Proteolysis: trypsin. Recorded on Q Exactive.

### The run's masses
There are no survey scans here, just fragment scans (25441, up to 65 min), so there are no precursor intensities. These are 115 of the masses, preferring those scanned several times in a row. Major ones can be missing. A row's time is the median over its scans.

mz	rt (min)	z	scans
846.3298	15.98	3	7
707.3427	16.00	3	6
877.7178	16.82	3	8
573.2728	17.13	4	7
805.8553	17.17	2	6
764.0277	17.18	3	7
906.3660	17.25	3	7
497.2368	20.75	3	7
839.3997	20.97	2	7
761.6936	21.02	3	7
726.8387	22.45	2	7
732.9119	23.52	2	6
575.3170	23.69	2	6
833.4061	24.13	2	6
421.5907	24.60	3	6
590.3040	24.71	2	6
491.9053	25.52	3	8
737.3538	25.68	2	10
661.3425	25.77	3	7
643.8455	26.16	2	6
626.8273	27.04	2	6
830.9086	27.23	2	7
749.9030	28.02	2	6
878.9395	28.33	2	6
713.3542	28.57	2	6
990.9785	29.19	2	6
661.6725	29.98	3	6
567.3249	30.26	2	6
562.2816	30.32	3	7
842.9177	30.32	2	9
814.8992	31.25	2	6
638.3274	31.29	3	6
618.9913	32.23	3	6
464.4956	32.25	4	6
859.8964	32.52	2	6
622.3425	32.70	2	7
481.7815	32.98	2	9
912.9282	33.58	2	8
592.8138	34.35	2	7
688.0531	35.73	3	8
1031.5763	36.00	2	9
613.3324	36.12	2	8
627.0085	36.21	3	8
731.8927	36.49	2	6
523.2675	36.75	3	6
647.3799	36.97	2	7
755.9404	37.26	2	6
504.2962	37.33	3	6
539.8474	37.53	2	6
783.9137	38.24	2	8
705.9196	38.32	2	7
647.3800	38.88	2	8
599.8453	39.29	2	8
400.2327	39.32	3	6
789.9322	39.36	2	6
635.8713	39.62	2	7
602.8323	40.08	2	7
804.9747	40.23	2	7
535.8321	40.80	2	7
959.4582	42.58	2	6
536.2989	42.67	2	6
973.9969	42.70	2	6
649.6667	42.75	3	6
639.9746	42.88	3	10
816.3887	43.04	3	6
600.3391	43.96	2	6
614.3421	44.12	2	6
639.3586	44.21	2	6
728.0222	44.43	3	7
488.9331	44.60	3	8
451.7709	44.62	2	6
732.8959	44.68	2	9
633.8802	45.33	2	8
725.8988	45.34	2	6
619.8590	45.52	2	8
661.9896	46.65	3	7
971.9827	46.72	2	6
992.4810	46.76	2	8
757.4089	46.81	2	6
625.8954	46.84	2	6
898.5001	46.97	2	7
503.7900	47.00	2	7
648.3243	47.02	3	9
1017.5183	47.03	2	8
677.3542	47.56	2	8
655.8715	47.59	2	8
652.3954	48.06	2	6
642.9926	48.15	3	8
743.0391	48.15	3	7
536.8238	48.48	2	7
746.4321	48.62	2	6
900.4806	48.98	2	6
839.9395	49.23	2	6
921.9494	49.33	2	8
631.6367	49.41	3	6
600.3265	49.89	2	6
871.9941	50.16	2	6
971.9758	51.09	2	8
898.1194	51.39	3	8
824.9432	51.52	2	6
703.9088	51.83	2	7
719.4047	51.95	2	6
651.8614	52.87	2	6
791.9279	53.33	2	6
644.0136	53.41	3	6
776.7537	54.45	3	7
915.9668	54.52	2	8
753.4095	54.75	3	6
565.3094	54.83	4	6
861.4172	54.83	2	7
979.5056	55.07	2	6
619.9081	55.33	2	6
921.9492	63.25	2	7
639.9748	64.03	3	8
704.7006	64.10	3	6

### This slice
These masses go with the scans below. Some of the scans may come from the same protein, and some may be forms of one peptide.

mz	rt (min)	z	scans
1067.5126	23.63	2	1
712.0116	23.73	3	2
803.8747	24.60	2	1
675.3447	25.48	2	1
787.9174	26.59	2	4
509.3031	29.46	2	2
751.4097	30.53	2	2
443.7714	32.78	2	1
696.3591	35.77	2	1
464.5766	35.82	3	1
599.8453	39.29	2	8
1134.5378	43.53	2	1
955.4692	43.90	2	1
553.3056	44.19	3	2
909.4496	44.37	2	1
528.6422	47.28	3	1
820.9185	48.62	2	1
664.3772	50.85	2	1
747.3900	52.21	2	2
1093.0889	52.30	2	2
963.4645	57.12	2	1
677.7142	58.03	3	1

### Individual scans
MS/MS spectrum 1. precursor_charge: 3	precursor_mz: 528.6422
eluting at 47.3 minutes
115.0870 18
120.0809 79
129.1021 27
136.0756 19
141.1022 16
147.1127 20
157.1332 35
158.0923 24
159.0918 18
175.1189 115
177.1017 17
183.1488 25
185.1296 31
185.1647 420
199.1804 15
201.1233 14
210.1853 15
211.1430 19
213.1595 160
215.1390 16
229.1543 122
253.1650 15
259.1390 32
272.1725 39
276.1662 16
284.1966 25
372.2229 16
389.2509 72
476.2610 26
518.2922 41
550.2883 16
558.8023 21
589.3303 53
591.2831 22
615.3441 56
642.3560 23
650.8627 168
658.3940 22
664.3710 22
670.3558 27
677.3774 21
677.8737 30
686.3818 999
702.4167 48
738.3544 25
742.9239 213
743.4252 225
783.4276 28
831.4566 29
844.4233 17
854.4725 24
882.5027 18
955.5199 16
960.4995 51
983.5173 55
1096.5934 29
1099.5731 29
Proposed peptide: VLAAIREELAELTR
P(correct): 0.99
Lower-ranked matches: none in contention
Fragment assignments:
115.0870 18 ?
120.0809 79 ?
129.1021 27 ?
136.0756 19 ?
141.1022 16 ?
147.1127 20 ?
157.1332 35 LA-28 internal
158.0923 24 y1-17
159.0918 18 ?
175.1189 115 y1
177.1017 17 ?
183.1488 25 ?
185.1296 31 LA internal
185.1647 420 a2
199.1804 15 ?
201.1233 14 ?
210.1853 15 ?
211.1430 19 ?
213.1595 160 b2
215.1390 16 LT internal
229.1543 122 ?
253.1650 15 ?
259.1390 32 y2-17
272.1725 39 ?
276.1662 16 y2
284.1966 25 b3
372.2229 16 y3-17
389.2509 72 y3
476.2610 26 ?
518.2922 41 y4
550.2883 16 y9-17^2
558.8023 21 y9^2
589.3303 53 y5
591.2831 22 ?
615.3441 56 y10^2
642.3560 23 y11-17^2
650.8627 168 y11^2
658.3940 22 ?
664.3710 22 ?
670.3558 27 ?
677.3774 21 y12-18^2
677.8737 30 y12-17^2
686.3818 999 y12^2
702.4167 48 y6
738.3544 25 ?
742.9239 213 y13^2
743.4252 225 y13^2 iso1
783.4276 28 ?
831.4566 29 y7
844.4233 17 ?
854.4725 24 ?
882.5027 18 b8
955.5199 16 ?
960.4995 51 y8
983.5173 55 ?
1096.5934 29 ?
1099.5731 29 y9-17

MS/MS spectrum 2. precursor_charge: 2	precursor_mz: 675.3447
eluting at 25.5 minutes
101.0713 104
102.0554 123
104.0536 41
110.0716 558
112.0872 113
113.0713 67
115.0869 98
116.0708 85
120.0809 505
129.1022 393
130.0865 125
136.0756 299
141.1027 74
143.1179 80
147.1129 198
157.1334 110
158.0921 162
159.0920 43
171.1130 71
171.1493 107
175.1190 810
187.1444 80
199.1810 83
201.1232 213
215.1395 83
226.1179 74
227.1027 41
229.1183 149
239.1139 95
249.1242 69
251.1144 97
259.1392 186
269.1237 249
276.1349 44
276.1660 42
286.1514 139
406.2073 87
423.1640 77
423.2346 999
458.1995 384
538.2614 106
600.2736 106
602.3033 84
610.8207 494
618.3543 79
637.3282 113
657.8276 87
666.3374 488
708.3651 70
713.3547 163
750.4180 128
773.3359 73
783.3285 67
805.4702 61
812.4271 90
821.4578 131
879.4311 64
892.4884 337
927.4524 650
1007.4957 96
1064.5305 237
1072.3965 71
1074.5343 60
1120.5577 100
Proposed peptide: ERGDAALVDFTR
P(correct): 0.99
Lower-ranked matches: none in contention
Fragment assignments:
101.0713 104 ?
102.0554 123 a1
104.0536 41 ?
110.0716 558 ?
112.0872 113 imm(R-17)
113.0713 67 ?
115.0869 98 ?
116.0708 85 ?
120.0809 505 imm(F)
129.1022 393 ?
130.0865 125 ?
136.0756 299 ?
141.1027 74 ?
143.1179 80 ?
147.1129 198 ?
157.1334 110 ?
158.0921 162 y1-17
159.0920 43 ?
171.1130 71 ?
171.1493 107 ?
175.1190 810 y1
187.1444 80 ?
199.1810 83 ?
201.1232 213 ?
215.1395 83 ?
226.1179 74 ?
227.1027 41 ?
229.1183 149 ?
239.1139 95 ?
249.1242 69 FT internal
251.1144 97 ?
259.1392 186 y2-17
269.1237 249 b2-17
276.1349 44 ?
276.1660 42 y2
286.1514 139 b2
406.2073 87 y3-17
423.1640 77 ?
423.2346 999 y3
458.1995 384 b4
538.2614 106 y4
600.2736 106 b6
602.3033 84 y11-17^2
610.8207 494 y11^2
618.3543 79 ?
637.3282 113 y5
657.8276 87 ?
666.3374 488 precursor-18^2
708.3651 70 ?
713.3547 163 b7
750.4180 128 y6
773.3359 73 ?
783.3285 67 ?
805.4702 61 ?
812.4271 90 b8
821.4578 131 y7
879.4311 64 ?
892.4884 337 y8
927.4524 650 b9
1007.4957 96 ?
1064.5305 237 y10
1072.3965 71 ?
1074.5343 60 ?
1120.5577 100 ?

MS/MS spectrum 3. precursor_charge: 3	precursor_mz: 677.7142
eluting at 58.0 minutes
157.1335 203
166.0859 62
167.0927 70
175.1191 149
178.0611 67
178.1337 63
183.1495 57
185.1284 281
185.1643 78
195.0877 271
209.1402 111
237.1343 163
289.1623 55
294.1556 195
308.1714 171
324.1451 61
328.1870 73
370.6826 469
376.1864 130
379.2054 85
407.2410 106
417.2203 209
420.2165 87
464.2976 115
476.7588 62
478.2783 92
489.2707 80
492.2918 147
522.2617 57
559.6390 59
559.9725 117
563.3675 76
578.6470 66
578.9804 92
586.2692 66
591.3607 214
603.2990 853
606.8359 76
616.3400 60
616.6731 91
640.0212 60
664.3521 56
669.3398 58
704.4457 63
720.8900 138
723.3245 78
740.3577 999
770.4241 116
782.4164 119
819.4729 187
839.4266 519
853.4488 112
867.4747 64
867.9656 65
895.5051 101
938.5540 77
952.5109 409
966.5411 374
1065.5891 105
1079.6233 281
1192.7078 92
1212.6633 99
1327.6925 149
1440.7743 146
Proposed peptide: IALGHVIDFILVHWQNR
P(correct): 0.99
Lower-ranked matches: none in contention
Fragment assignments:
157.1335 203 a2
166.0859 62 ?
167.0927 70 GH-28 internal
175.1191 149 y1
178.0611 67 ?
178.1337 63 ?
183.1495 57 ?
185.1284 281 b2
185.1643 78 ?
195.0877 271 GH internal
209.1402 111 HV-28 internal
237.1343 163 HV internal
289.1623 55 y2
294.1556 195 GHV internal
308.1714 171 LGH internal
324.1451 61 HW internal
328.1870 73 VID internal
370.6826 469 y5^2
376.1864 130 IDF internal
379.2054 85 ALGH internal
407.2410 106 LGHV internal
417.2203 209 y3
420.2165 87 y6^2
464.2976 115 a5
476.7588 62 y7^2
478.2783 92 ?
489.2707 80 IDFI internal
492.2918 147 b5
522.2617 57 ?
559.6390 59 ?
559.9725 117 ?
563.3675 76 a6
578.6470 66 y14^3
578.9804 92 y14^3 iso1
586.2692 66 y4-17
591.3607 214 b6
603.2990 853 y4
606.8359 76 y9^2
616.3400 60 y15^3
616.6731 91 y15^3 iso1
640.0212 60 y16^3
664.3521 56 y10^2
669.3398 58 ?
704.4457 63 b7
720.8900 138 y11^2
723.3245 78 ?
740.3577 999 y5
770.4241 116 y12^2
782.4164 119 ?
819.4729 187 b8
839.4266 519 y6
853.4488 112 ?
867.4747 64 ?
867.9656 65 ?
895.5051 101 ?
938.5540 77 ?
952.5109 409 y7
966.5411 374 b9
1065.5891 105 y8
1079.6233 281 b10
1192.7078 92 b11
1212.6633 99 y9
1327.6925 149 y10
1440.7743 146 y11

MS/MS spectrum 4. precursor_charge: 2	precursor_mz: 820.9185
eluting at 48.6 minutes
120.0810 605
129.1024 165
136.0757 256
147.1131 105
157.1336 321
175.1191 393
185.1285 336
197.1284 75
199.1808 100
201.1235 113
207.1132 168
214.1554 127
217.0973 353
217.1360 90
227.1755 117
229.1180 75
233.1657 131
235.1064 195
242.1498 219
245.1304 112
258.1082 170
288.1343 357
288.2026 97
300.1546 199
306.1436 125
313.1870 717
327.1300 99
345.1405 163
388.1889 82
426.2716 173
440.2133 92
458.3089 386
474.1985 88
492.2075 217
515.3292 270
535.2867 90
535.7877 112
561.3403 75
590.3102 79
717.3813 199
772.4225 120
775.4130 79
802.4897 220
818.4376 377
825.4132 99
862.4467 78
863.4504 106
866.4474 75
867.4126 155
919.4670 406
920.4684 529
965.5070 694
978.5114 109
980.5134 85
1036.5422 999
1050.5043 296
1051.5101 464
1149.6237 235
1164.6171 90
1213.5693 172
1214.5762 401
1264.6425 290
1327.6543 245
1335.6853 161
Proposed peptide: FSAADIAFTSDLINR
P(correct): 0.98
Lower-ranked matches: none in contention
Fragment assignments:
120.0810 605 imm(F)
129.1024 165 ?
136.0757 256 ?
147.1131 105 ?
157.1336 321 ?
175.1191 393 y1
185.1285 336 ?
197.1284 75 ?
199.1808 100 ?
201.1235 113 ?
207.1132 168 a2
214.1554 127 ?
217.0973 353 b2-18
217.1360 90 ?
227.1755 117 ?
229.1180 75 ?
233.1657 131 ?
235.1064 195 b2
242.1498 219 ?
245.1304 112 ?
258.1082 170 AAD internal
288.1343 357 b3-18
288.2026 97 ?
300.1546 199 ADI internal
306.1436 125 b3
313.1870 717 ?
327.1300 99 ?
345.1405 163 SAAD internal
388.1889 82 ?
426.2716 173 ?
440.2133 92 ?
458.3089 386 ?
474.1985 88 b5-18
492.2075 217 b5
515.3292 270 y4
535.2867 90 ?
535.7877 112 ?
561.3403 75 ?
590.3102 79 ?
717.3813 199 y6
772.4225 120 ?
775.4130 79 ?
802.4897 220 ?
818.4376 377 y7
825.4132 99 ?
862.4467 78 ?
863.4504 106 ?
866.4474 75 ?
867.4126 155 ?
919.4670 406 ?
920.4684 529 ?
965.5070 694 y8
978.5114 109 ?
980.5134 85 ?
1036.5422 999 y9
1050.5043 296 ?
1051.5101 464 ?
1149.6237 235 y10
1164.6171 90 ?
1213.5693 172 ?
1214.5762 401 ?
1264.6425 290 y11
1327.6543 245 ?
1335.6853 161 y12
Probable second peptide in the scan: AIQLYMGSMADAVIR, charge 2, m/z 819.92; its peaks: b2 185.1285, y2 288.2026, b3 313.1870, b4 426.2716, y4 458.3089, y7 775.4130, y8 862.4467, y9 919.4670, y10 1050.5043, y11 1213.5693

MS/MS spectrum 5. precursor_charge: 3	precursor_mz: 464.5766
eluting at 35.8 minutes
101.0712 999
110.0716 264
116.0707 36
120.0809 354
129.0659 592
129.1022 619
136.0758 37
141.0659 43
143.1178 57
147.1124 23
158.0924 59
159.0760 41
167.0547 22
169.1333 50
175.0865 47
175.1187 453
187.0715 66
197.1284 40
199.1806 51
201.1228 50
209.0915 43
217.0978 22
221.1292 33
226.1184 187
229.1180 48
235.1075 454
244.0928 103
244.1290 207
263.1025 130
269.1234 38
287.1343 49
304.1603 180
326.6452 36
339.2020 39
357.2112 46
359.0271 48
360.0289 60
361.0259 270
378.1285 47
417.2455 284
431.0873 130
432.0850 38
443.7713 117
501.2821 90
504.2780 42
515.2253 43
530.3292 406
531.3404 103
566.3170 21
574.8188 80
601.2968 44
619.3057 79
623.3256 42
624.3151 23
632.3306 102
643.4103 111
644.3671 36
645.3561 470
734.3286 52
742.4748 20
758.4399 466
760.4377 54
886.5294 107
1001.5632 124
Proposed peptide: no reliable match

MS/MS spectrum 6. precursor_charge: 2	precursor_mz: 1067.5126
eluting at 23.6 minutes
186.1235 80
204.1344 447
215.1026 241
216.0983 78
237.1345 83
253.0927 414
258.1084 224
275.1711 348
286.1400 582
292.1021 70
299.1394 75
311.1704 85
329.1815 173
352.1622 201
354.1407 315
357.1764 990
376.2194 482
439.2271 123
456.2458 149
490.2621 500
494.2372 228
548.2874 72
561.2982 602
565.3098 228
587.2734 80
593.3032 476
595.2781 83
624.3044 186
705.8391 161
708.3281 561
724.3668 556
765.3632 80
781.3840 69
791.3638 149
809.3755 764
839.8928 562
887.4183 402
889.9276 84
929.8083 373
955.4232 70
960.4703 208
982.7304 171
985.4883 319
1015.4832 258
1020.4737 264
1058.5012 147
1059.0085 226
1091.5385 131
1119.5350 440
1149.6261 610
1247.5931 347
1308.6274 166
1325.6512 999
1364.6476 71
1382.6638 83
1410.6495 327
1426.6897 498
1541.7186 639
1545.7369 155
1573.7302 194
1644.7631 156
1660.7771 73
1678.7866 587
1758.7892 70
Proposed peptide: VDAAVHDTPNVQYYANTAGK
P(correct): 0.99
Lower-ranked matches: none in contention
Fragment assignments:
186.1235 80 y2-18
204.1344 447 y2
215.1026 241 b2
216.0983 78 NT internal
237.1345 83 VH internal
253.0927 414 HD internal
258.1084 224 DAA internal
275.1711 348 y3
286.1400 582 b3
292.1021 70 ?
299.1394 75 ?
311.1704 85 PNV internal
329.1815 173 a4
352.1622 201 VHD internal
354.1407 315 HDT internal
357.1764 990 b4
376.2194 482 y4
439.2271 123 PNVQ internal
456.2458 149 b5
490.2621 500 y5
494.2372 228 ?
548.2874 72 ?
561.2982 602 y6
565.3098 228 a6
587.2734 80 ?
593.3032 476 b6
595.2781 83 ?
624.3044 186 b12^2
705.8391 161 b13^2
708.3281 561 b7
724.3668 556 y7
765.3632 80 ?
781.3840 69 a8
791.3638 149 b8-18
809.3755 764 b8
839.8928 562 y15^2
887.4183 402 y8
889.9276 84 ?
929.8083 373 ?
955.4232 70 ?
960.4703 208 y18^2
982.7304 171 ?
985.4883 319 ?
1015.4832 258 y9
1020.4737 264 b10
1058.5012 147 precursor-18^2
1059.0085 226 precursor-17^2
1091.5385 131 ?
1119.5350 440 b11
1149.6261 610 ?
1247.5931 347 b12
1308.6274 166 y12-17
1325.6512 999 y12
1364.6476 71 ?
1382.6638 83 a13
1410.6495 327 b13
1426.6897 498 y13
1541.7186 639 y14
1545.7369 155 a14
1573.7302 194 b14
1644.7631 156 b15
1660.7771 73 y15-18
1678.7866 587 y15
1758.7892 70 b16

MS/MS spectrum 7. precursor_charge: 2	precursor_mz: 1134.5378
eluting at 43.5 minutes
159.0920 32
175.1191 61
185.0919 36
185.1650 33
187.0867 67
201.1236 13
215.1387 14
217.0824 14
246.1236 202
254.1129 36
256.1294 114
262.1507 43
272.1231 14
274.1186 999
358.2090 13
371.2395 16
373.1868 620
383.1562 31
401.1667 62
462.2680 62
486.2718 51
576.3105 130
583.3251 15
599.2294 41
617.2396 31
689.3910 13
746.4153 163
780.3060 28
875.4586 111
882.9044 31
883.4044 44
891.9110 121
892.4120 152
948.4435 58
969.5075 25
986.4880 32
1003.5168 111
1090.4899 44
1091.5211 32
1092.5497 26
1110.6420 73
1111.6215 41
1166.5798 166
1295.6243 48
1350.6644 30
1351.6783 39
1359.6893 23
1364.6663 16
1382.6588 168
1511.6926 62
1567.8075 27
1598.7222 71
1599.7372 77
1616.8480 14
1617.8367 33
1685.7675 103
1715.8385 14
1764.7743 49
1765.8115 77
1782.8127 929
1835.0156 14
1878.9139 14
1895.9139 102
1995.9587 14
Proposed peptide: SWVLPSSESEYQEGINSLSR
P(correct): 0.99
Lower-ranked matches: none in contention
Fragment assignments:
159.0920 32 imm(W)
175.1191 61 y1
185.0919 36 PS internal
185.1650 33 ?
187.0867 67 ?
201.1236 13 SL internal
215.1387 14 ?
217.0824 14 SE internal
246.1236 202 a2
254.1129 36 PSS-18 internal
256.1294 114 ?
262.1507 43 y2
272.1231 14 PSS internal
274.1186 999 b2
358.2090 13 y3-17
371.2395 16 ?
373.1868 620 b3
383.1562 31 ?
401.1667 62 PSSE internal
462.2680 62 y4
486.2718 51 b4
576.3105 130 y5
583.3251 15 b5
599.2294 41 ?
617.2396 31 PSSESE internal
689.3910 13 y6
746.4153 163 y7
780.3060 28 ?
875.4586 111 y8
882.9044 31 y16-18^2
883.4044 44 y16-17^2
891.9110 121 y16^2
892.4120 152 y16^2 iso1
948.4435 58 ?
969.5075 25 ?
986.4880 32 y9-17
1003.5168 111 y9
1090.4899 44 ?
1091.5211 32 ?
1092.5497 26 ?
1110.6420 73 ?
1111.6215 41 ?
1166.5798 166 y10
1295.6243 48 y11
1350.6644 30 ?
1351.6783 39 ?
1359.6893 23 ?
1364.6663 16 ?
1382.6588 168 y12
1511.6926 62 y13
1567.8075 27 ?
1598.7222 71 y14
1599.7372 77 y14 iso1
1616.8480 14 ?
1617.8367 33 ?
1685.7675 103 y15
1715.8385 14 ?
1764.7743 49 ?
1765.8115 77 ?
1782.8127 929 y16
1835.0156 14 ?
1878.9139 14 ?
1895.9139 102 y17
1995.9587 14 ?

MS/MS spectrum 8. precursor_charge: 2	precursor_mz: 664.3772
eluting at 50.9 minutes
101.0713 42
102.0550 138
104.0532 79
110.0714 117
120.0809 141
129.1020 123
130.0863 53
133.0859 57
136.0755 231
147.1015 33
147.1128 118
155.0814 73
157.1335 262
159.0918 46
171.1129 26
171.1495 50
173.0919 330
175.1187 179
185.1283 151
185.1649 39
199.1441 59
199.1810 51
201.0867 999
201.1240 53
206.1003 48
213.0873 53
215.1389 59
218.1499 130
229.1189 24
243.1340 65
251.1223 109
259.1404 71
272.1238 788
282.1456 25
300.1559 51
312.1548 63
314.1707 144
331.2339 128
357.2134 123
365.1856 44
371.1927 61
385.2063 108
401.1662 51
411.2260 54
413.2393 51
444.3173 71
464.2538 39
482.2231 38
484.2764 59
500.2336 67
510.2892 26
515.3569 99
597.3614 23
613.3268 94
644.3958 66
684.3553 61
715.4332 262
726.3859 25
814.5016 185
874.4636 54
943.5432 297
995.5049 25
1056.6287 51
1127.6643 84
Proposed peptide: AEAIEVAEALLAK
P(correct): 0.99
Lower-ranked matches: none in contention
Fragment assignments:
101.0713 42 ?
102.0550 138 imm(E)
104.0532 79 ?
110.0714 117 ?
120.0809 141 ?
129.1020 123 y1-18
130.0863 53 y1-17
133.0859 57 ?
136.0755 231 ?
147.1015 33 ?
147.1128 118 y1
155.0814 73 ?
157.1335 262 AI-28 internal
159.0918 46 ?
171.1129 26 VA internal
171.1495 50 ?
173.0919 330 a2
175.1187 179 ?
185.1283 151 AI internal
185.1649 39 ?
199.1441 59 ?
199.1810 51 ?
201.0867 999 b2
201.1240 53 y2-17
206.1003 48 ?
213.0873 53 ?
215.1389 59 IE-28 internal
218.1499 130 y2
229.1189 24 EV internal
243.1340 65 IE internal
251.1223 109 ?
259.1404 71 ?
272.1238 788 b3
282.1456 25 EVA-18 internal
300.1559 51 EVA internal
312.1548 63 ?
314.1707 144 EAI internal
331.2339 128 y3
357.2134 123 a4
365.1856 44 ?
371.1927 61 VAEA internal
385.2063 108 b4
401.1662 51 ?
411.2260 54 ?
413.2393 51 AIEV internal
444.3173 71 y4
464.2538 39 ?
482.2231 38 ?
484.2764 59 ?
500.2336 67 ?
510.2892 26 ?
515.3569 99 y5
597.3614 23 ?
613.3268 94 ?
644.3958 66 y6
684.3553 61 b7
715.4332 262 y7
726.3859 25 ?
814.5016 185 y8
874.4636 54 ?
943.5432 297 y9
995.5049 25 ?
1056.6287 51 y10
1127.6643 84 y11

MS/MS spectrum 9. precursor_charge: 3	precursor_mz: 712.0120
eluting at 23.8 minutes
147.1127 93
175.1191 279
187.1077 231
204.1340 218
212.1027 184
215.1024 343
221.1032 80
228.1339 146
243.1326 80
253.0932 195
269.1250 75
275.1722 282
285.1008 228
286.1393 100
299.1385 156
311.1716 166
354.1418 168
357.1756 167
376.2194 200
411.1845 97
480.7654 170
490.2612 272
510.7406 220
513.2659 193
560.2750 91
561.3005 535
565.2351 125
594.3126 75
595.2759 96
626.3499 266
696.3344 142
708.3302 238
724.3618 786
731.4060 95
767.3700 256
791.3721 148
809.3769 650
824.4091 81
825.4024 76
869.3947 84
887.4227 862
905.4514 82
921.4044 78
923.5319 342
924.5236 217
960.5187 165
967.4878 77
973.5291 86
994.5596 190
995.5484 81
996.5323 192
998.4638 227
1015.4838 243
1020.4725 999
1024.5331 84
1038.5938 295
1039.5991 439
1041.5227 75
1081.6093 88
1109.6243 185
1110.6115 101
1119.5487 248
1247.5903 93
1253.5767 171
The same neutral mass as scan 6, in a different charge state and at about the same time. Shared peaks include that scan's y2, y3, y4, y5, y6, y7, y8 and y9.
Proposed peptide: VDAAVHDTPNVQYYANTAGK
P(correct): 0.99
Lower-ranked matches: none in contention
Fragment assignments:
147.1127 93 y1
175.1191 279 ?
187.1077 231 a2
204.1340 218 y2
212.1027 184 PN internal
215.1024 343 b2
221.1032 80 ?
228.1339 146 VQ internal
243.1326 80 ?
253.0932 195 HD internal
269.1250 75 ?
275.1722 282 y3
285.1008 228 ?
286.1393 100 b3
299.1385 156 ?
311.1716 166 PNV internal
354.1418 168 HDT internal
357.1756 167 b4
376.2194 200 y4
411.1845 97 ?
480.7654 170 ?
490.2612 272 y5
510.7406 220 b10^2
513.2659 193 ?
560.2750 91 b11^2
561.3005 535 y6
565.2351 125 ?
594.3126 75 ?
595.2759 96 ?
626.3499 266 ?
696.3344 142 ?
708.3302 238 b7
724.3618 786 y7
731.4060 95 ?
767.3700 256 ?
791.3721 148 b8-18
809.3769 650 b8
824.4091 81 ?
825.4024 76 ?
869.3947 84 ?
887.4227 862 y8
905.4514 82 ?
921.4044 78 ?
923.5319 342 ?
924.5236 217 ?
960.5187 165 ?
967.4878 77 ?
973.5291 86 ?
994.5596 190 ?
995.5484 81 ?
996.5323 192 ?
998.4638 227 y9-17
1015.4838 243 y9
1020.4725 999 b10
1024.5331 84 ?
1038.5938 295 ?
1039.5991 439 ?
1041.5227 75 ?
1081.6093 88 ?
1109.6243 185 ?
1110.6115 101 ?
1119.5487 248 b11
1247.5903 93 b12
1253.5767 171 ?

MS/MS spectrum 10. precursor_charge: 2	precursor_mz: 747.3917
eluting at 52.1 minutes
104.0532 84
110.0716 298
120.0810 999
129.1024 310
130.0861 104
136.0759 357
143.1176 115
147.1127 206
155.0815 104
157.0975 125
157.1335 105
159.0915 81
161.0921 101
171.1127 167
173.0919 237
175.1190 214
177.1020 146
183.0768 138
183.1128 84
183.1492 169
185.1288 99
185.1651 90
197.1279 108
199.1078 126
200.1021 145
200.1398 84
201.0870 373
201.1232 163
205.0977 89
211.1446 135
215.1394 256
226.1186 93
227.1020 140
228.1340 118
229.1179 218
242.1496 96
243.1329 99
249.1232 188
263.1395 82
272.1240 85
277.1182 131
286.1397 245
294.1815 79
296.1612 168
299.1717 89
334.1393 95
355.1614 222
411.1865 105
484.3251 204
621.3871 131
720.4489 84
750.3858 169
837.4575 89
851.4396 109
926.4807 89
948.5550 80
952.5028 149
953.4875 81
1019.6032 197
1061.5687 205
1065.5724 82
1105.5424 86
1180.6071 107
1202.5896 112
Proposed peptide: EALDLDDTLFTLK
P(correct): 0.99
Lower-ranked matches: none in contention
Fragment assignments:
104.0532 84 ?
110.0716 298 ?
120.0810 999 imm(F)
129.1024 310 y1-18
130.0861 104 y1-17
136.0759 357 ?
143.1176 115 ?
147.1127 206 y1
155.0815 104 ?
157.0975 125 ?
157.1335 105 ?
159.0915 81 ?
161.0921 101 ?
171.1127 167 ?
173.0919 237 a2
175.1190 214 ?
177.1020 146 ?
183.0768 138 b2-18
183.1128 84 ?
183.1492 169 ?
185.1288 99 ?
185.1651 90 ?
197.1279 108 ?
199.1078 126 ?
200.1021 145 ?
200.1398 84 ?
201.0870 373 b2
201.1232 163 ?
205.0977 89 ?
211.1446 135 ?
215.1394 256 ?
226.1186 93 ?
227.1020 140 ?
228.1340 118 ?
229.1179 218 ?
242.1496 96 ?
243.1329 99 ?
249.1232 188 ?
263.1395 82 ?
272.1240 85 ?
277.1182 131 ?
286.1397 245 ?
294.1815 79 ?
296.1612 168 b3-18
299.1717 89 ?
334.1393 95 ?
355.1614 222 ?
411.1865 105 b4-18
484.3251 204 ?
621.3871 131 y5
720.4489 84 ?
750.3858 169 ?
837.4575 89 y7
851.4396 109 ?
926.4807 89 ?
948.5550 80 ?
952.5028 149 y8
953.4875 81 ?
1019.6032 197 ?
1061.5687 205 ?
1065.5724 82 y9
1105.5424 86 ?
1180.6071 107 y10
1202.5896 112 ?

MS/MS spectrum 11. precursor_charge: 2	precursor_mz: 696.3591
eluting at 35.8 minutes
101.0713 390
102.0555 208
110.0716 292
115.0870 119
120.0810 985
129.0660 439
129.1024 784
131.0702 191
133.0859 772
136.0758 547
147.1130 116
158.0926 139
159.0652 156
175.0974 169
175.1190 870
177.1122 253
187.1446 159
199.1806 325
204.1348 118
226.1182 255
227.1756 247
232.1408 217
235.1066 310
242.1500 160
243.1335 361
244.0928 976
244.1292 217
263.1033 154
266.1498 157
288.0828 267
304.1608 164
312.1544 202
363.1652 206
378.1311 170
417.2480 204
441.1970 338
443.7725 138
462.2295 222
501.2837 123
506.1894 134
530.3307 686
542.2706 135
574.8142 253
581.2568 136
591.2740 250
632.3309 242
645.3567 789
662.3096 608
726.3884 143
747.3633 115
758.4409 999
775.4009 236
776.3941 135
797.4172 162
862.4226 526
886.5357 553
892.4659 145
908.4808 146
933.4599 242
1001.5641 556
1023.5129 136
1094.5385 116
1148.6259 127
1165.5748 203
Proposed peptide: not identified

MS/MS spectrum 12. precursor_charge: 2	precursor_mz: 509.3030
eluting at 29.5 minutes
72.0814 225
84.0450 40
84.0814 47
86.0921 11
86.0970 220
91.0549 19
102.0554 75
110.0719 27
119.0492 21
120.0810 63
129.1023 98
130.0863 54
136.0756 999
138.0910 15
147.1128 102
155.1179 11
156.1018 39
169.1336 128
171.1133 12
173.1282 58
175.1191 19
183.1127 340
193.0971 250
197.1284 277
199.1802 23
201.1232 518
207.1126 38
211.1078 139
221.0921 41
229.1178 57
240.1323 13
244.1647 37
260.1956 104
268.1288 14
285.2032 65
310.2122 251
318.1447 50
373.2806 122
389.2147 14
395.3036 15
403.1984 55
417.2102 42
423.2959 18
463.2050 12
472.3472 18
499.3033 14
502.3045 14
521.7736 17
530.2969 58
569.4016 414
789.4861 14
Proposed peptide: EVGYPVIIK
P(correct): 0.99
Lower-ranked matches: none in contention
Fragment assignments:
72.0814 225 imm(V)
84.0450 40 imm(E-18)
84.0814 47 imm(K-17)
86.0921 11 ?
86.0970 220 imm(L/I)
91.0549 19 ?
102.0554 75 a1
110.0719 27 ?
119.0492 21 ?
120.0810 63 ?
129.1023 98 y1-18
130.0863 54 y1-17
136.0756 999 imm(Y)
138.0910 15 ?
147.1128 102 y1
155.1179 11 ?
156.1018 39 ?
169.1336 128 PV-28 internal
171.1133 12 ?
173.1282 58 ?
175.1191 19 ?
183.1127 340 ?
193.0971 250 GY-28 internal
197.1284 277 PV internal
199.1802 23 ?
201.1232 518 a2
207.1126 38 ?
211.1078 139 b2-18
221.0921 41 GY internal
229.1178 57 b2
240.1323 13 ?
244.1647 37 ?
260.1956 104 y2
268.1288 14 b3-18
285.2032 65 y5^2
310.2122 251 PVI internal
318.1447 50 GYP internal
373.2806 122 y3
389.2147 14 ?
395.3036 15 ?
403.1984 55 ?
417.2102 42 VGYP internal
423.2959 18 PVII internal
463.2050 12 ?
472.3472 18 y4
499.3033 14 ?
502.3045 14 ?
521.7736 17 ?
530.2969 58 ?
569.4016 414 y5
789.4861 14 y7

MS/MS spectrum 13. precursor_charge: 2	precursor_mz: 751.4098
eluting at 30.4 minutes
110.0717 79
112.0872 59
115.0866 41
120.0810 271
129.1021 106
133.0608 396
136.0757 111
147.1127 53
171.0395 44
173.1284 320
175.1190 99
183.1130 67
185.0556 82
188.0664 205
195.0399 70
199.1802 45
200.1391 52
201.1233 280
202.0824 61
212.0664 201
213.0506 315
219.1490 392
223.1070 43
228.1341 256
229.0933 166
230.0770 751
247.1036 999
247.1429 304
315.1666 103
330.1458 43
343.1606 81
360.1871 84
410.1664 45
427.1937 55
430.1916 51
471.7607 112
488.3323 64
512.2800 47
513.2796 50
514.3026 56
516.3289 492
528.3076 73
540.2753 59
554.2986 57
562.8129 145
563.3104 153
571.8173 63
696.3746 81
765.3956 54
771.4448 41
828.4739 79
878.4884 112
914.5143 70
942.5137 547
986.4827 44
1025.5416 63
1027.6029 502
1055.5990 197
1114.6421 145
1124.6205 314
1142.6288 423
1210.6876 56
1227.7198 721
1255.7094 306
Proposed peptide: VFLRPGTGNISINN
P(correct): 0.99
Lower-ranked matches: none in contention
Fragment assignments:
110.0717 79 ?
112.0872 59 imm(R-17)
115.0866 41 ?
120.0810 271 imm(F)
129.1021 106 ?
133.0608 396 y1
136.0757 111 ?
147.1127 53 ?
171.0395 44 ?
173.1284 320 IS-28 internal
175.1190 99 ?
183.1130 67 IS-18 internal
185.0556 82 ?
188.0664 205 ?
195.0399 70 ?
199.1802 45 ?
200.1391 52 NI-28 internal
201.1233 280 IS internal
202.0824 61 ?
212.0664 201 ?
213.0506 315 ?
219.1490 392 a2
223.1070 43 ?
228.1341 256 NI internal
229.0933 166 y2-18
230.0770 751 y2-17
247.1036 999 y2
247.1429 304 b2
315.1666 103 NIS internal
330.1458 43 ?
343.1606 81 y3-17
360.1871 84 y3
410.1664 45 ?
427.1937 55 PGTGN internal
430.1916 51 y4-17
471.7607 112 b9^2
488.3323 64 a4
512.2800 47 ?
513.2796 50 ?
514.3026 56 ?
516.3289 492 b4
528.3076 73 b10^2
540.2753 59 PGTGNI internal
554.2986 57 ?
562.8129 145 b11-18^2
563.3104 153 b11-17^2
571.8173 63 b11^2
696.3746 81 ?
765.3956 54 ?
771.4448 41 b7
828.4739 79 b8
878.4884 112 ?
914.5143 70 a9
942.5137 547 b9
986.4827 44 y10
1025.5416 63 ?
1027.6029 502 a10
1055.5990 197 b10
1114.6421 145 a11
1124.6205 314 b11-18
1142.6288 423 b11
1210.6876 56 ?
1227.7198 721 a12
1255.7094 306 b12

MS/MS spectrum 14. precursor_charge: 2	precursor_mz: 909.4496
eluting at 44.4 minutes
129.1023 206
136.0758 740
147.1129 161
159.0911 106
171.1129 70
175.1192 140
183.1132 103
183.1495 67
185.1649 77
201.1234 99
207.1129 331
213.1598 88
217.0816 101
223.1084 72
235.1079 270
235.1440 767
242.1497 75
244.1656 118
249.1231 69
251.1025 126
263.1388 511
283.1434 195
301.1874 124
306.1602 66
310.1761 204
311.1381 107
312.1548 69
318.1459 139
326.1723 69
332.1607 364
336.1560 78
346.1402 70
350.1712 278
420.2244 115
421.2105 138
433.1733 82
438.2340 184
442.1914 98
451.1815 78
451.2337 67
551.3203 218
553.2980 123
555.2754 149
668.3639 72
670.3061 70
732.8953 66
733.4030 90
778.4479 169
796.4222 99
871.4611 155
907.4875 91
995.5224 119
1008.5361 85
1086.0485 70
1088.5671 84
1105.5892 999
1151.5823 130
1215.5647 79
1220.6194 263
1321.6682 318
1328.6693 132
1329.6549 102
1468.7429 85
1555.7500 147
Proposed peptide: VYSFTDPTENLLQYK
P(correct): 0.99
Lower-ranked matches: none in contention
Fragment assignments:
129.1023 206 y1-18
136.0758 740 imm(Y)
147.1129 161 y1
159.0911 106 ?
171.1129 70 ?
175.1192 140 ?
183.1132 103 ?
183.1495 67 ?
185.1649 77 ?
201.1234 99 ?
207.1129 331 SF-28 internal
213.1598 88 ?
217.0816 101 TD internal
223.1084 72 YS-28 internal
235.1079 270 SF internal
235.1440 767 a2
242.1497 75 LQ internal
244.1656 118 ?
249.1231 69 FT internal
251.1025 126 YS internal
263.1388 511 b2
283.1434 195 ?
301.1874 124 ?
306.1602 66 ?
310.1761 204 y2
311.1381 107 ?
312.1548 69 ?
318.1459 139 SFT-18 internal
326.1723 69 ?
332.1607 364 b3-18
336.1560 78 SFT internal
346.1402 70 ?
350.1712 278 b3
420.2244 115 y3-18
421.2105 138 y3-17
433.1733 82 ?
438.2340 184 y3
442.1914 98 PTEN internal
451.1815 78 SFTD internal
451.2337 67 ?
551.3203 218 y4
553.2980 123 y9^2
555.2754 149 PTENL internal
668.3639 72 PTENLL internal
670.3061 70 ?
732.8953 66 ?
733.4030 90 ?
778.4479 169 y6
796.4222 99 ?
871.4611 155 ?
907.4875 91 y7
995.5224 119 ?
1008.5361 85 y8
1086.0485 70 ?
1088.5671 84 y9-17
1105.5892 999 y9
1151.5823 130 ?
1215.5647 79 ?
1220.6194 263 y10
1321.6682 318 y11
1328.6693 132 ?
1329.6549 102 ?
1468.7429 85 y12
1555.7500 147 ?

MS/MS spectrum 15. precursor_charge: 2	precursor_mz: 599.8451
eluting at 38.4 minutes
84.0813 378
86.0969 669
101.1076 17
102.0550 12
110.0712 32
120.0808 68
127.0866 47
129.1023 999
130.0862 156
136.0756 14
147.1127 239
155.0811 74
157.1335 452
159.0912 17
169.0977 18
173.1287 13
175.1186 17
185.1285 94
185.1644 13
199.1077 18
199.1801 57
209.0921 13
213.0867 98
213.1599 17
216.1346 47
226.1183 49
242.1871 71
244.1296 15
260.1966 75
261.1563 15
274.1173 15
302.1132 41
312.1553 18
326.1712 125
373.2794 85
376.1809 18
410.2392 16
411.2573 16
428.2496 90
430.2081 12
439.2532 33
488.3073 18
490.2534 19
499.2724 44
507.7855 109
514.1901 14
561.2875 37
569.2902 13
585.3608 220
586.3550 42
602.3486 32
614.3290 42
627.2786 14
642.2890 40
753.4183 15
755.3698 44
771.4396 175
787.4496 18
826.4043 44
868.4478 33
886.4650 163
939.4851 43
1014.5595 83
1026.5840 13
Proposed peptide: ALKDWPDLLK
P(correct): 0.99
Lower-ranked matches: none in contention
Fragment assignments:
84.0813 378 imm(K-17)
86.0969 669 imm(L/I)
101.1076 17 imm(K)
102.0550 12 ?
110.0712 32 ?
120.0808 68 ?
127.0866 47 ?
129.1023 999 y1-18
130.0862 156 y1-17
136.0756 14 ?
147.1127 239 y1
155.0811 74 ?
157.1335 452 a2
159.0912 17 imm(W)
169.0977 18 ?
173.1287 13 ?
175.1186 17 ?
185.1285 94 b2
185.1644 13 ?
199.1077 18 ?
199.1801 57 ?
209.0921 13 ?
213.0867 98 PD internal
213.1599 17 ?
216.1346 47 KD-28 internal
226.1183 49 ?
242.1871 71 y2-18
244.1296 15 KD internal
260.1966 75 y2
261.1563 15 ?
274.1173 15 DW-28 internal
302.1132 41 DW internal
312.1553 18 ?
326.1712 125 PDL internal
373.2794 85 y3
376.1809 18 ?
410.2392 16 b4-18
411.2573 16 ?
428.2496 90 b4
430.2081 12 KDW internal
439.2532 33 PDLL internal
488.3073 18 y4
490.2534 19 ?
499.2724 44 y8-17^2
507.7855 109 y8^2
514.1901 14 DWPD internal
561.2875 37 ?
569.2902 13 ?
585.3608 220 y5
586.3550 42 ?
602.3486 32 ?
614.3290 42 b5
627.2786 14 ?
642.2890 40 ?
753.4183 15 ?
755.3698 44 ?
771.4396 175 y6
787.4496 18 ?
826.4043 44 b7
868.4478 33 y7-18
886.4650 163 y7
939.4851 43 b8
1014.5595 83 y8
1026.5840 13 ?

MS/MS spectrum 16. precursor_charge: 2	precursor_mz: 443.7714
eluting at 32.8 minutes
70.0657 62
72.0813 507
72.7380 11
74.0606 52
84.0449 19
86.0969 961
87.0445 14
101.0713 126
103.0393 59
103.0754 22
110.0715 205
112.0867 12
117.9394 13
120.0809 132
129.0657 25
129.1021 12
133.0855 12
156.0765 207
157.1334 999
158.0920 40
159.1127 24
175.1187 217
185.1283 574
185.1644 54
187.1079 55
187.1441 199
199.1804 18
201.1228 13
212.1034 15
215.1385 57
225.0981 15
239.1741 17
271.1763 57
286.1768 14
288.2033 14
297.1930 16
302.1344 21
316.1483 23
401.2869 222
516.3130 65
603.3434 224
Proposed peptide: ALVSDILR
P(correct): 0.99
Lower-ranked matches: none in contention
Fragment assignments:
70.0657 62 ?
72.0813 507 imm(V)
72.7380 11 ?
74.0606 52 ?
84.0449 19 ?
86.0969 961 imm(L/I)
87.0445 14 ?
101.0713 126 ?
103.0393 59 ?
103.0754 22 ?
110.0715 205 ?
112.0867 12 imm(R-17)
117.9394 13 ?
120.0809 132 ?
129.0657 25 ?
129.1021 12 ?
133.0855 12 ?
156.0765 207 ?
157.1334 999 a2
158.0920 40 y1-17
159.1127 24 VS-28 internal
175.1187 217 y1
185.1283 574 b2
185.1644 54 ?
187.1079 55 VS internal
187.1441 199 ?
199.1804 18 ?
201.1228 13 ?
212.1034 15 ?
215.1385 57 ?
225.0981 15 ?
239.1741 17 ?
271.1763 57 y2-17
286.1768 14 ?
288.2033 14 y2
297.1930 16 ?
302.1344 21 VSD internal
316.1483 23 SDI internal
401.2869 222 y3
516.3130 65 y4
603.3434 224 y5

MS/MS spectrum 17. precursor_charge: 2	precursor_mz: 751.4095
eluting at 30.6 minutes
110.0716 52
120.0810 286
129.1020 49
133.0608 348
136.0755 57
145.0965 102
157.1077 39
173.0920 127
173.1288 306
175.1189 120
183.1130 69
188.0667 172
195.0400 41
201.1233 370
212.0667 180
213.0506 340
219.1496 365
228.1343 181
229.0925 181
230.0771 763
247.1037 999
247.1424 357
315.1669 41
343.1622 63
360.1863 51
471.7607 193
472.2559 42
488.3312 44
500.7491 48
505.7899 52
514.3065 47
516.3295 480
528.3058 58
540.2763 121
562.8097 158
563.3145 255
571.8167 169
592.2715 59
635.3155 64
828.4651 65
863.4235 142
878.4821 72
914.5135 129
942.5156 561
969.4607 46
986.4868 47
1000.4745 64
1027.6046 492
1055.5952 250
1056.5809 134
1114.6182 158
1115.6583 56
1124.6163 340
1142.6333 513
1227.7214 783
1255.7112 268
Same precursor as scan 13 and at about the same time. The peaks in common include scan 13's b10^2, b11, b11^2, b12, y1, y2, y3 and y10.
Proposed peptide: VFLRPGTGNISINN
P(correct): 0.99
Lower-ranked matches: none in contention
Fragment assignments:
110.0716 52 ?
120.0810 286 imm(F)
129.1020 49 ?
133.0608 348 y1
136.0755 57 ?
145.0965 102 ?
157.1077 39 ?
173.0920 127 ?
173.1288 306 IS-28 internal
175.1189 120 ?
183.1130 69 IS-18 internal
188.0667 172 ?
195.0400 41 ?
201.1233 370 IS internal
212.0667 180 ?
213.0506 340 ?
219.1496 365 a2
228.1343 181 NI internal
229.0925 181 y2-18
230.0771 763 y2-17
247.1037 999 y2
247.1424 357 b2
315.1669 41 NIS internal
343.1622 63 y3-17
360.1863 51 y3
471.7607 193 b9^2
472.2559 42 ?
488.3312 44 a4
500.7491 48 ?
505.7899 52 ?
514.3065 47 ?
516.3295 480 b4
528.3058 58 b10^2
540.2763 121 PGTGNI internal
562.8097 158 b11-18^2
563.3145 255 b11-17^2
571.8167 169 b11^2
592.2715 59 ?
635.3155 64 ?
828.4651 65 b8
863.4235 142 ?
878.4821 72 ?
914.5135 129 a9
942.5156 561 b9
969.4607 46 y10-17
986.4868 47 y10
1000.4745 64 ?
1027.6046 492 a10
1055.5952 250 b10
1056.5809 134 ?
1114.6182 158 ?
1115.6583 56 ?
1124.6163 340 b11-18
1142.6333 513 b11
1227.7214 783 a12
1255.7112 268 b12

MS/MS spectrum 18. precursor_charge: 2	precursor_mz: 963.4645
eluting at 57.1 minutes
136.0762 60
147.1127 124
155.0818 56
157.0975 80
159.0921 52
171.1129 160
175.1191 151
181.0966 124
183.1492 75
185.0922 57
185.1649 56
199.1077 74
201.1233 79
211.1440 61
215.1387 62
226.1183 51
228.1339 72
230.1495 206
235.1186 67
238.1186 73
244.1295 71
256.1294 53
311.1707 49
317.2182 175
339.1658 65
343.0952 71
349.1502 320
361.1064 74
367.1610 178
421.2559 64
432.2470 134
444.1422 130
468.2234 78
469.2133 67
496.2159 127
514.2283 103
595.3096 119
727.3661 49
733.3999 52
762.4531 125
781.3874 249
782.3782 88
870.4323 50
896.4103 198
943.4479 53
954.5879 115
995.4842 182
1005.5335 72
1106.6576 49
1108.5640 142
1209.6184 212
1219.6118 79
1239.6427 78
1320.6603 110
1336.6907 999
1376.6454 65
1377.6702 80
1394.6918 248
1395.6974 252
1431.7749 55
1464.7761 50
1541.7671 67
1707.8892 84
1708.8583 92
Proposed peptide: EGPTFGQTIVDWYDGLK
P(correct): 0.99
Lower-ranked matches: none in contention
Fragment assignments:
136.0762 60 imm(Y)
147.1127 124 y1
155.0818 56 ?
157.0975 80 ?
159.0921 52 imm(W)
171.1129 160 ?
175.1191 151 ?
181.0966 124 ?
183.1492 75 ?
185.0922 57 ?
185.1649 56 ?
199.1077 74 ?
201.1233 79 ?
211.1440 61 ?
215.1387 62 ?
226.1183 51 ?
228.1339 72 ?
230.1495 206 ?
235.1186 67 ?
238.1186 73 ?
244.1295 71 ?
256.1294 53 a3
311.1707 49 ?
317.2182 175 y3
339.1658 65 ?
343.0952 71 ?
349.1502 320 ?
361.1064 74 ?
367.1610 178 b4-18
421.2559 64 ?
432.2470 134 y4
444.1422 130 ?
468.2234 78 ?
469.2133 67 ?
496.2159 127 ?
514.2283 103 b5-18
595.3096 119 y5
727.3661 49 ?
733.3999 52 ?
762.4531 125 ?
781.3874 249 y6
782.3782 88 ?
870.4323 50 y15^2
896.4103 198 y7
943.4479 53 ?
954.5879 115 ?
995.4842 182 y8
1005.5335 72 ?
1106.6576 49 ?
1108.5640 142 y9
1209.6184 212 y10
1219.6118 79 ?
1239.6427 78 ?
1320.6603 110 y11-17
1336.6907 999 ?
1376.6454 65 ?
1377.6702 80 y12-17
1394.6918 248 y12
1395.6974 252 y12 iso1
1431.7749 55 ?
1464.7761 50 ?
1541.7671 67 y13
1707.8892 84 ?
1708.8583 92 ?

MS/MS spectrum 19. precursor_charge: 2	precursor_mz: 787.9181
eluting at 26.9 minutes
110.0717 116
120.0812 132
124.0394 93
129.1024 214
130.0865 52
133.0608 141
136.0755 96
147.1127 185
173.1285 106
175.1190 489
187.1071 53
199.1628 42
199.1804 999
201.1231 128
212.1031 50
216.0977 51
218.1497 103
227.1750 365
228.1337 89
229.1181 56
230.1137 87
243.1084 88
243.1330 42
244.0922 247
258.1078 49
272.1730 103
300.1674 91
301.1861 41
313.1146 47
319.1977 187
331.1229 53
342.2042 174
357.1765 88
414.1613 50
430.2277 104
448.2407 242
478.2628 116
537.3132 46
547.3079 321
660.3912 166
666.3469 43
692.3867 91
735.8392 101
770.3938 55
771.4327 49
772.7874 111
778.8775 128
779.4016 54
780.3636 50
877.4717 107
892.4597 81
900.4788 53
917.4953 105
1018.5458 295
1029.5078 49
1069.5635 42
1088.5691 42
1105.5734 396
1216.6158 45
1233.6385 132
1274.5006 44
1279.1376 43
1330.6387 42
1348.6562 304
Proposed peptide: LIDQSTQEIVETAK
P(correct): 0.99
Lower-ranked matches: none in contention
Fragment assignments:
110.0717 116 ?
120.0812 132 ?
124.0394 93 ?
129.1024 214 y1-18
130.0865 52 y1-17
133.0608 141 ?
136.0755 96 ?
147.1127 185 y1
173.1285 106 ?
175.1190 489 ?
187.1071 53 ?
199.1628 42 ?
199.1804 999 a2
201.1231 128 y2-17
212.1031 50 TQ-18 internal
216.0977 51 QS internal
218.1497 103 y2
227.1750 365 b2
228.1337 89 ?
229.1181 56 ID internal
230.1137 87 TQ internal
243.1084 88 ?
243.1330 42 EI internal
244.0922 247 DQ internal
258.1078 49 QE internal
272.1730 103 ?
300.1674 91 ?
301.1861 41 y3-18
313.1146 47 DQS-18 internal
319.1977 187 y3
331.1229 53 DQS internal
342.2042 174 b3
357.1765 88 IDQ internal
414.1613 50 ?
430.2277 104 y4-18
448.2407 242 y4
478.2628 116 ?
537.3132 46 ?
547.3079 321 y5
660.3912 166 y6
666.3469 43 ?
692.3867 91 ?
735.8392 101 ?
770.3938 55 ?
771.4327 49 y7-18
772.7874 111 ?
778.8775 128 ?
779.4016 54 precursor-17^2
780.3636 50 ?
877.4717 107 ?
892.4597 81 ?
900.4788 53 ?
917.4953 105 y8
1018.5458 295 y9
1029.5078 49 ?
1069.5635 42 ?
1088.5691 42 ?
1105.5734 396 y10
1216.6158 45 y11-17
1233.6385 132 y11
1274.5006 44 ?
1279.1376 43 ?
1330.6387 42 y12-18
1348.6562 304 y12

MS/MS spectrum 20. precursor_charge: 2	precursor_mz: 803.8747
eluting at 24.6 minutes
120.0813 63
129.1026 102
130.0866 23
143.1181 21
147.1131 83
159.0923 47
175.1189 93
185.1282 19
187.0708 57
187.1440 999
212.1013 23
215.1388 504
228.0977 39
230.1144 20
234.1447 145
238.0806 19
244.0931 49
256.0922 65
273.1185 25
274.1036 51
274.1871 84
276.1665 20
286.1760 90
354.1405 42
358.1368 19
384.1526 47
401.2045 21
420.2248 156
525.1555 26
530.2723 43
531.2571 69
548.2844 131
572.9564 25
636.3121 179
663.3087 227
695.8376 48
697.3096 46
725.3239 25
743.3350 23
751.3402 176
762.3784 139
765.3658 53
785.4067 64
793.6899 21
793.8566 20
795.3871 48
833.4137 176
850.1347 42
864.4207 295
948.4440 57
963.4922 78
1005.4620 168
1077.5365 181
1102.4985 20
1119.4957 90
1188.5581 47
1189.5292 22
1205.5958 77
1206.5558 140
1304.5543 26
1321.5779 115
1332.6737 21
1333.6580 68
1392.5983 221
Proposed peptide: DGTQQNVIDTMQTR
P(correct): 0.99
Lower-ranked matches: none in contention
Fragment assignments:
120.0813 63 ?
129.1026 102 ?
130.0866 23 ?
143.1181 21 ?
147.1131 83 ?
159.0923 47 ?
175.1189 93 y1
185.1282 19 ?
187.0708 57 ?
187.1440 999 ?
212.1013 23 ?
215.1388 504 ?
228.0977 39 ?
230.1144 20 ?
234.1447 145 ?
238.0806 19 ?
244.0931 49 ?
256.0922 65 b3-18
273.1185 25 ?
274.1036 51 b3
274.1871 84 ?
276.1665 20 y2
286.1760 90 ?
354.1405 42 ?
358.1368 19 ?
384.1526 47 b4-18
401.2045 21 ?
420.2248 156 ?
525.1555 26 ?
530.2723 43 ?
531.2571 69 ?
548.2844 131 ?
572.9564 25 ?
636.3121 179 y5
663.3087 227 ?
695.8376 48 ?
697.3096 46 ?
725.3239 25 b7-18
743.3350 23 b7
751.3402 176 y6
762.3784 139 ?
765.3658 53 ?
785.4067 64 ?
793.6899 21 ?
793.8566 20 ?
795.3871 48 ?
833.4137 176 ?
850.1347 42 ?
864.4207 295 y7
948.4440 57 ?
963.4922 78 y8
1005.4620 168 ?
1077.5365 181 y9
1102.4985 20 ?
1119.4957 90 ?
1188.5581 47 y10-17
1189.5292 22 ?
1205.5958 77 y10
1206.5558 140 ?
1304.5543 26 ?
1321.5779 115 ?
1332.6737 21 ?
1333.6580 68 y11
1392.5983 221 ?

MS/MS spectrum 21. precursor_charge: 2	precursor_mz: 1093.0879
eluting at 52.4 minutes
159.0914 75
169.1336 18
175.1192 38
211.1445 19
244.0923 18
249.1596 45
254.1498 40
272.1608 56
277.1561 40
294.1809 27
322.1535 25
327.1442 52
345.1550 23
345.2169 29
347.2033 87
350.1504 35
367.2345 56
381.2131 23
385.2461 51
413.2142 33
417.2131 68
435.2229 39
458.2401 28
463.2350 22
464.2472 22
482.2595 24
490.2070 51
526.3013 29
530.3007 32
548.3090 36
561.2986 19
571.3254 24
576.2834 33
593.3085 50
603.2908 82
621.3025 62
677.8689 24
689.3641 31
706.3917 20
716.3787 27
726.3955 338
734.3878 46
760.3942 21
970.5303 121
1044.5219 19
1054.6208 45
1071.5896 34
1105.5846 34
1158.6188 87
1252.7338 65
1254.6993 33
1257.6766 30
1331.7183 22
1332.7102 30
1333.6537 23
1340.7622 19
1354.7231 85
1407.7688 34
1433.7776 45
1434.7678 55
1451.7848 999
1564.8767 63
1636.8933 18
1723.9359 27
Proposed peptide: LYWSALPPVSTPLAQVDATR
P(correct): 0.99
Lower-ranked matches: none in contention
Fragment assignments:
159.0914 75 imm(W)
169.1336 18 ?
175.1192 38 y1
211.1445 19 LP internal
244.0923 18 ?
249.1596 45 a2
254.1498 40 SAL-18 internal
272.1608 56 SAL internal
277.1561 40 b2
294.1809 27 PPV internal
322.1535 25 YW-28 internal
327.1442 52 WSA-18 internal
345.1550 23 WSA internal
345.2169 29 ?
347.2033 87 y3
350.1504 35 YW internal
367.2345 56 ?
381.2131 23 PPVS internal
385.2461 51 ?
413.2142 33 ?
417.2131 68 ?
435.2229 39 ?
458.2401 28 WSAL internal
463.2350 22 b3
464.2472 22 ?
482.2595 24 PPVST internal
490.2070 51 ?
526.3013 29 ?
530.3007 32 ?
548.3090 36 ?
561.2986 19 y5
571.3254 24 ?
576.2834 33 ?
593.3085 50 a5
603.2908 82 b5-18
621.3025 62 b5
677.8689 24 y13^2
689.3641 31 y6
706.3917 20 a6
716.3787 27 b6-18
726.3955 338 y14^2
734.3878 46 b6
760.3942 21 y7
970.5303 121 y9
1044.5219 19 ?
1054.6208 45 ?
1071.5896 34 y10
1105.5846 34 ?
1158.6188 87 y11
1252.7338 65 ?
1254.6993 33 ?
1257.6766 30 y12
1331.7183 22 ?
1332.7102 30 ?
1333.6537 23 ?
1340.7622 19 ?
1354.7231 85 y13
1407.7688 34 b13-18
1433.7776 45 y14-18
1434.7678 55 y14-17
1451.7848 999 y14
1564.8767 63 y15
1636.8933 18 ?
1723.9359 27 b16

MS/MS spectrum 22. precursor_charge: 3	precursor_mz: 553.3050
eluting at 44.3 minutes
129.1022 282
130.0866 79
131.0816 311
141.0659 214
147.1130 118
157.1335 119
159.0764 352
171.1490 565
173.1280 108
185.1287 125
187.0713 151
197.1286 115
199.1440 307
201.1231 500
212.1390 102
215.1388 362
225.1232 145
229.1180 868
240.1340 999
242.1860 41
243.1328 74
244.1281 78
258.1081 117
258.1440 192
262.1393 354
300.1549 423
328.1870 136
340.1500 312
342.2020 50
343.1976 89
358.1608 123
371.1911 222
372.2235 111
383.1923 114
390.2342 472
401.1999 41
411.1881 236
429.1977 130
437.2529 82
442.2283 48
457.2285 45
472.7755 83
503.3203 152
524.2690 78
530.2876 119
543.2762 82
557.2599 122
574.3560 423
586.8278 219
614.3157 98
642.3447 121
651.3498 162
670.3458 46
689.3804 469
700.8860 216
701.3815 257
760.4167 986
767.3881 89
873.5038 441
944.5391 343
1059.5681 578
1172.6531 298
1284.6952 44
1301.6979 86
Proposed peptide: GTVVELDALADAIKDK
P(correct): 0.99
Lower-ranked matches: none in contention
Fragment assignments:
129.1022 282 y1-18
130.0866 79 y1-17
131.0816 311 a2
141.0659 214 b2-18
147.1130 118 y1
157.1335 119 AL-28 internal
159.0764 352 b2
171.1490 565 VV-28 internal
173.1280 108 TV-28 internal
185.1287 125 AL internal
187.0713 151 DA internal
197.1286 115 ?
199.1440 307 VV internal
201.1231 500 TV internal
212.1390 102 ?
215.1388 362 EL-28 internal
225.1232 145 EL-18 internal
229.1180 868 VE internal
240.1340 999 b3-18
242.1860 41 IK internal
243.1328 74 EL internal
244.1281 78 y2-18
258.1081 117 ADA internal
258.1440 192 b3
262.1393 354 y2
300.1549 423 LDA internal
328.1870 136 VVE internal
340.1500 312 ELD-18 internal
342.2020 50 VEL internal
343.1976 89 ?
358.1608 123 ELD internal
371.1911 222 DALA internal
372.2235 111 y3-18
383.1923 114 ?
390.2342 472 y3
401.1999 41 ?
411.1881 236 ?
429.1977 130 ELDA internal
437.2529 82 y8^2
442.2283 48 ?
457.2285 45 VELD internal
472.7755 83 y9^2
503.3203 152 y4
524.2690 78 ?
530.2876 119 y10^2
543.2762 82 ?
557.2599 122 ?
574.3560 423 y5
586.8278 219 y11^2
614.3157 98 ?
642.3447 121 y12-18^2
651.3498 162 y12^2
670.3458 46 ?
689.3804 469 y6
700.8860 216 y13^2
701.3815 257 y13^2 iso1
760.4167 986 y7
767.3881 89 b8-18
873.5038 441 y8
944.5391 343 y9
1059.5681 578 y10
1172.6531 298 y11
1284.6952 44 ?
1301.6979 86 y12

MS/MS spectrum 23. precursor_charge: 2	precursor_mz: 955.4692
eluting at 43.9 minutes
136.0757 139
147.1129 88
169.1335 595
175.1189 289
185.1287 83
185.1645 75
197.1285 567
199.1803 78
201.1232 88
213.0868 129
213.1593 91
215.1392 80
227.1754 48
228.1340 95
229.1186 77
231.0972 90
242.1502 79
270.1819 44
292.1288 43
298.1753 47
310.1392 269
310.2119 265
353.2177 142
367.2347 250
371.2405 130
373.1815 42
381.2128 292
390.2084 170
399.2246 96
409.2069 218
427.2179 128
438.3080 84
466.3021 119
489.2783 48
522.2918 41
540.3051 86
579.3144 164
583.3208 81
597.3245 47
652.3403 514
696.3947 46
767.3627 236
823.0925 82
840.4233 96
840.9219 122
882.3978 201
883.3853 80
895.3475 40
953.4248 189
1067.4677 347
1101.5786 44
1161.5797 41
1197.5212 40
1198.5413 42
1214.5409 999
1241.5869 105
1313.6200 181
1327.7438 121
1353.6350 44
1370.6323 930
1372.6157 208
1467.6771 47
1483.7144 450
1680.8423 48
Proposed peptide: ETPVLGVFNADDYVSQR
P(correct): 0.99
Lower-ranked matches: none in contention
Fragment assignments:
136.0757 139 imm(Y)
147.1129 88 ?
169.1335 595 PV-28 internal
175.1189 289 y1
185.1287 83 ?
185.1645 75 VL-28 internal
197.1285 567 PV internal
199.1803 78 ?
201.1232 88 ?
213.0868 129 b2-18
213.1593 91 VL internal
215.1392 80 ?
227.1754 48 ?
228.1340 95 ?
229.1186 77 ?
231.0972 90 b2
242.1502 79 ?
270.1819 44 VLG internal
292.1288 43 ?
298.1753 47 TPV internal
310.1392 269 b3-18
310.2119 265 PVL internal
353.2177 142 ?
367.2347 250 PVLG internal
371.2405 130 ?
373.1815 42 y3-17
381.2128 292 ?
390.2084 170 y3
399.2246 96 a4
409.2069 218 b4-18
427.2179 128 b4
438.3080 84 ?
466.3021 119 PVLGV internal
489.2783 48 y4
522.2918 41 b5-18
540.3051 86 b5
579.3144 164 b6-18
583.3208 81 ?
597.3245 47 b6
652.3403 514 y5
696.3947 46 b7
767.3627 236 y6
823.0925 82 ?
840.4233 96 y15^2
840.9219 122 y15^2 iso1
882.3978 201 y7
883.3853 80 ?
895.3475 40 ?
953.4248 189 y8
1067.4677 347 y9
1101.5786 44 ?
1161.5797 41 ?
1197.5212 40 y10-17
1198.5413 42 ?
1214.5409 999 y10
1241.5869 105 ?
1313.6200 181 y11
1327.7438 121 ?
1353.6350 44 ?
1370.6323 930 y12
1372.6157 208 ?
1467.6771 47 ?
1483.7144 450 y13
1680.8423 48 ?

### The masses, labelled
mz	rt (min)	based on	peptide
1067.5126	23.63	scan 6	VDAAVHDTPNVQYYANTAGK
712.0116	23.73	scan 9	VDAAVHDTPNVQYYANTAGK
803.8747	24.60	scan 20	DGTQQNVIDTMQTR
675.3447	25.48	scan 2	ERGDAALVDFTR
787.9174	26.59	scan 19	LIDQSTQEIVETAK
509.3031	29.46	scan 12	EVGYPVIIK
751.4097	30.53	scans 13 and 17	VFLRPGTGNISINN
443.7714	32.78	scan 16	ALVSDILR
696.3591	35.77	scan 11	unlabelled
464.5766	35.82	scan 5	unlabelled
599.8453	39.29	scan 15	ALKDWPDLLK
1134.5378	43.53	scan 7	SWVLPSSESEYQEGINSLSR
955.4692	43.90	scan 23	ETPVLGVFNADDYVSQR
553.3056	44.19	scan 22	GTVVELDALADAIKDK
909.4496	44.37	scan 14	VYSFTDPTENLLQYK
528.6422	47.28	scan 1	VLAAIREELAELTR
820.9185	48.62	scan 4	FSAADIAFTSDLINR
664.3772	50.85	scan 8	AEAIEVAEALLAK
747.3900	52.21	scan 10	EALDLDDTLFTLK
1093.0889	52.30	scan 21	LYWSALPPVSTPLAQVDATR
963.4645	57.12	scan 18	EGPTFGQTIVDWYDGLK
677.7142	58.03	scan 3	IALGHVIDFILVHWQNR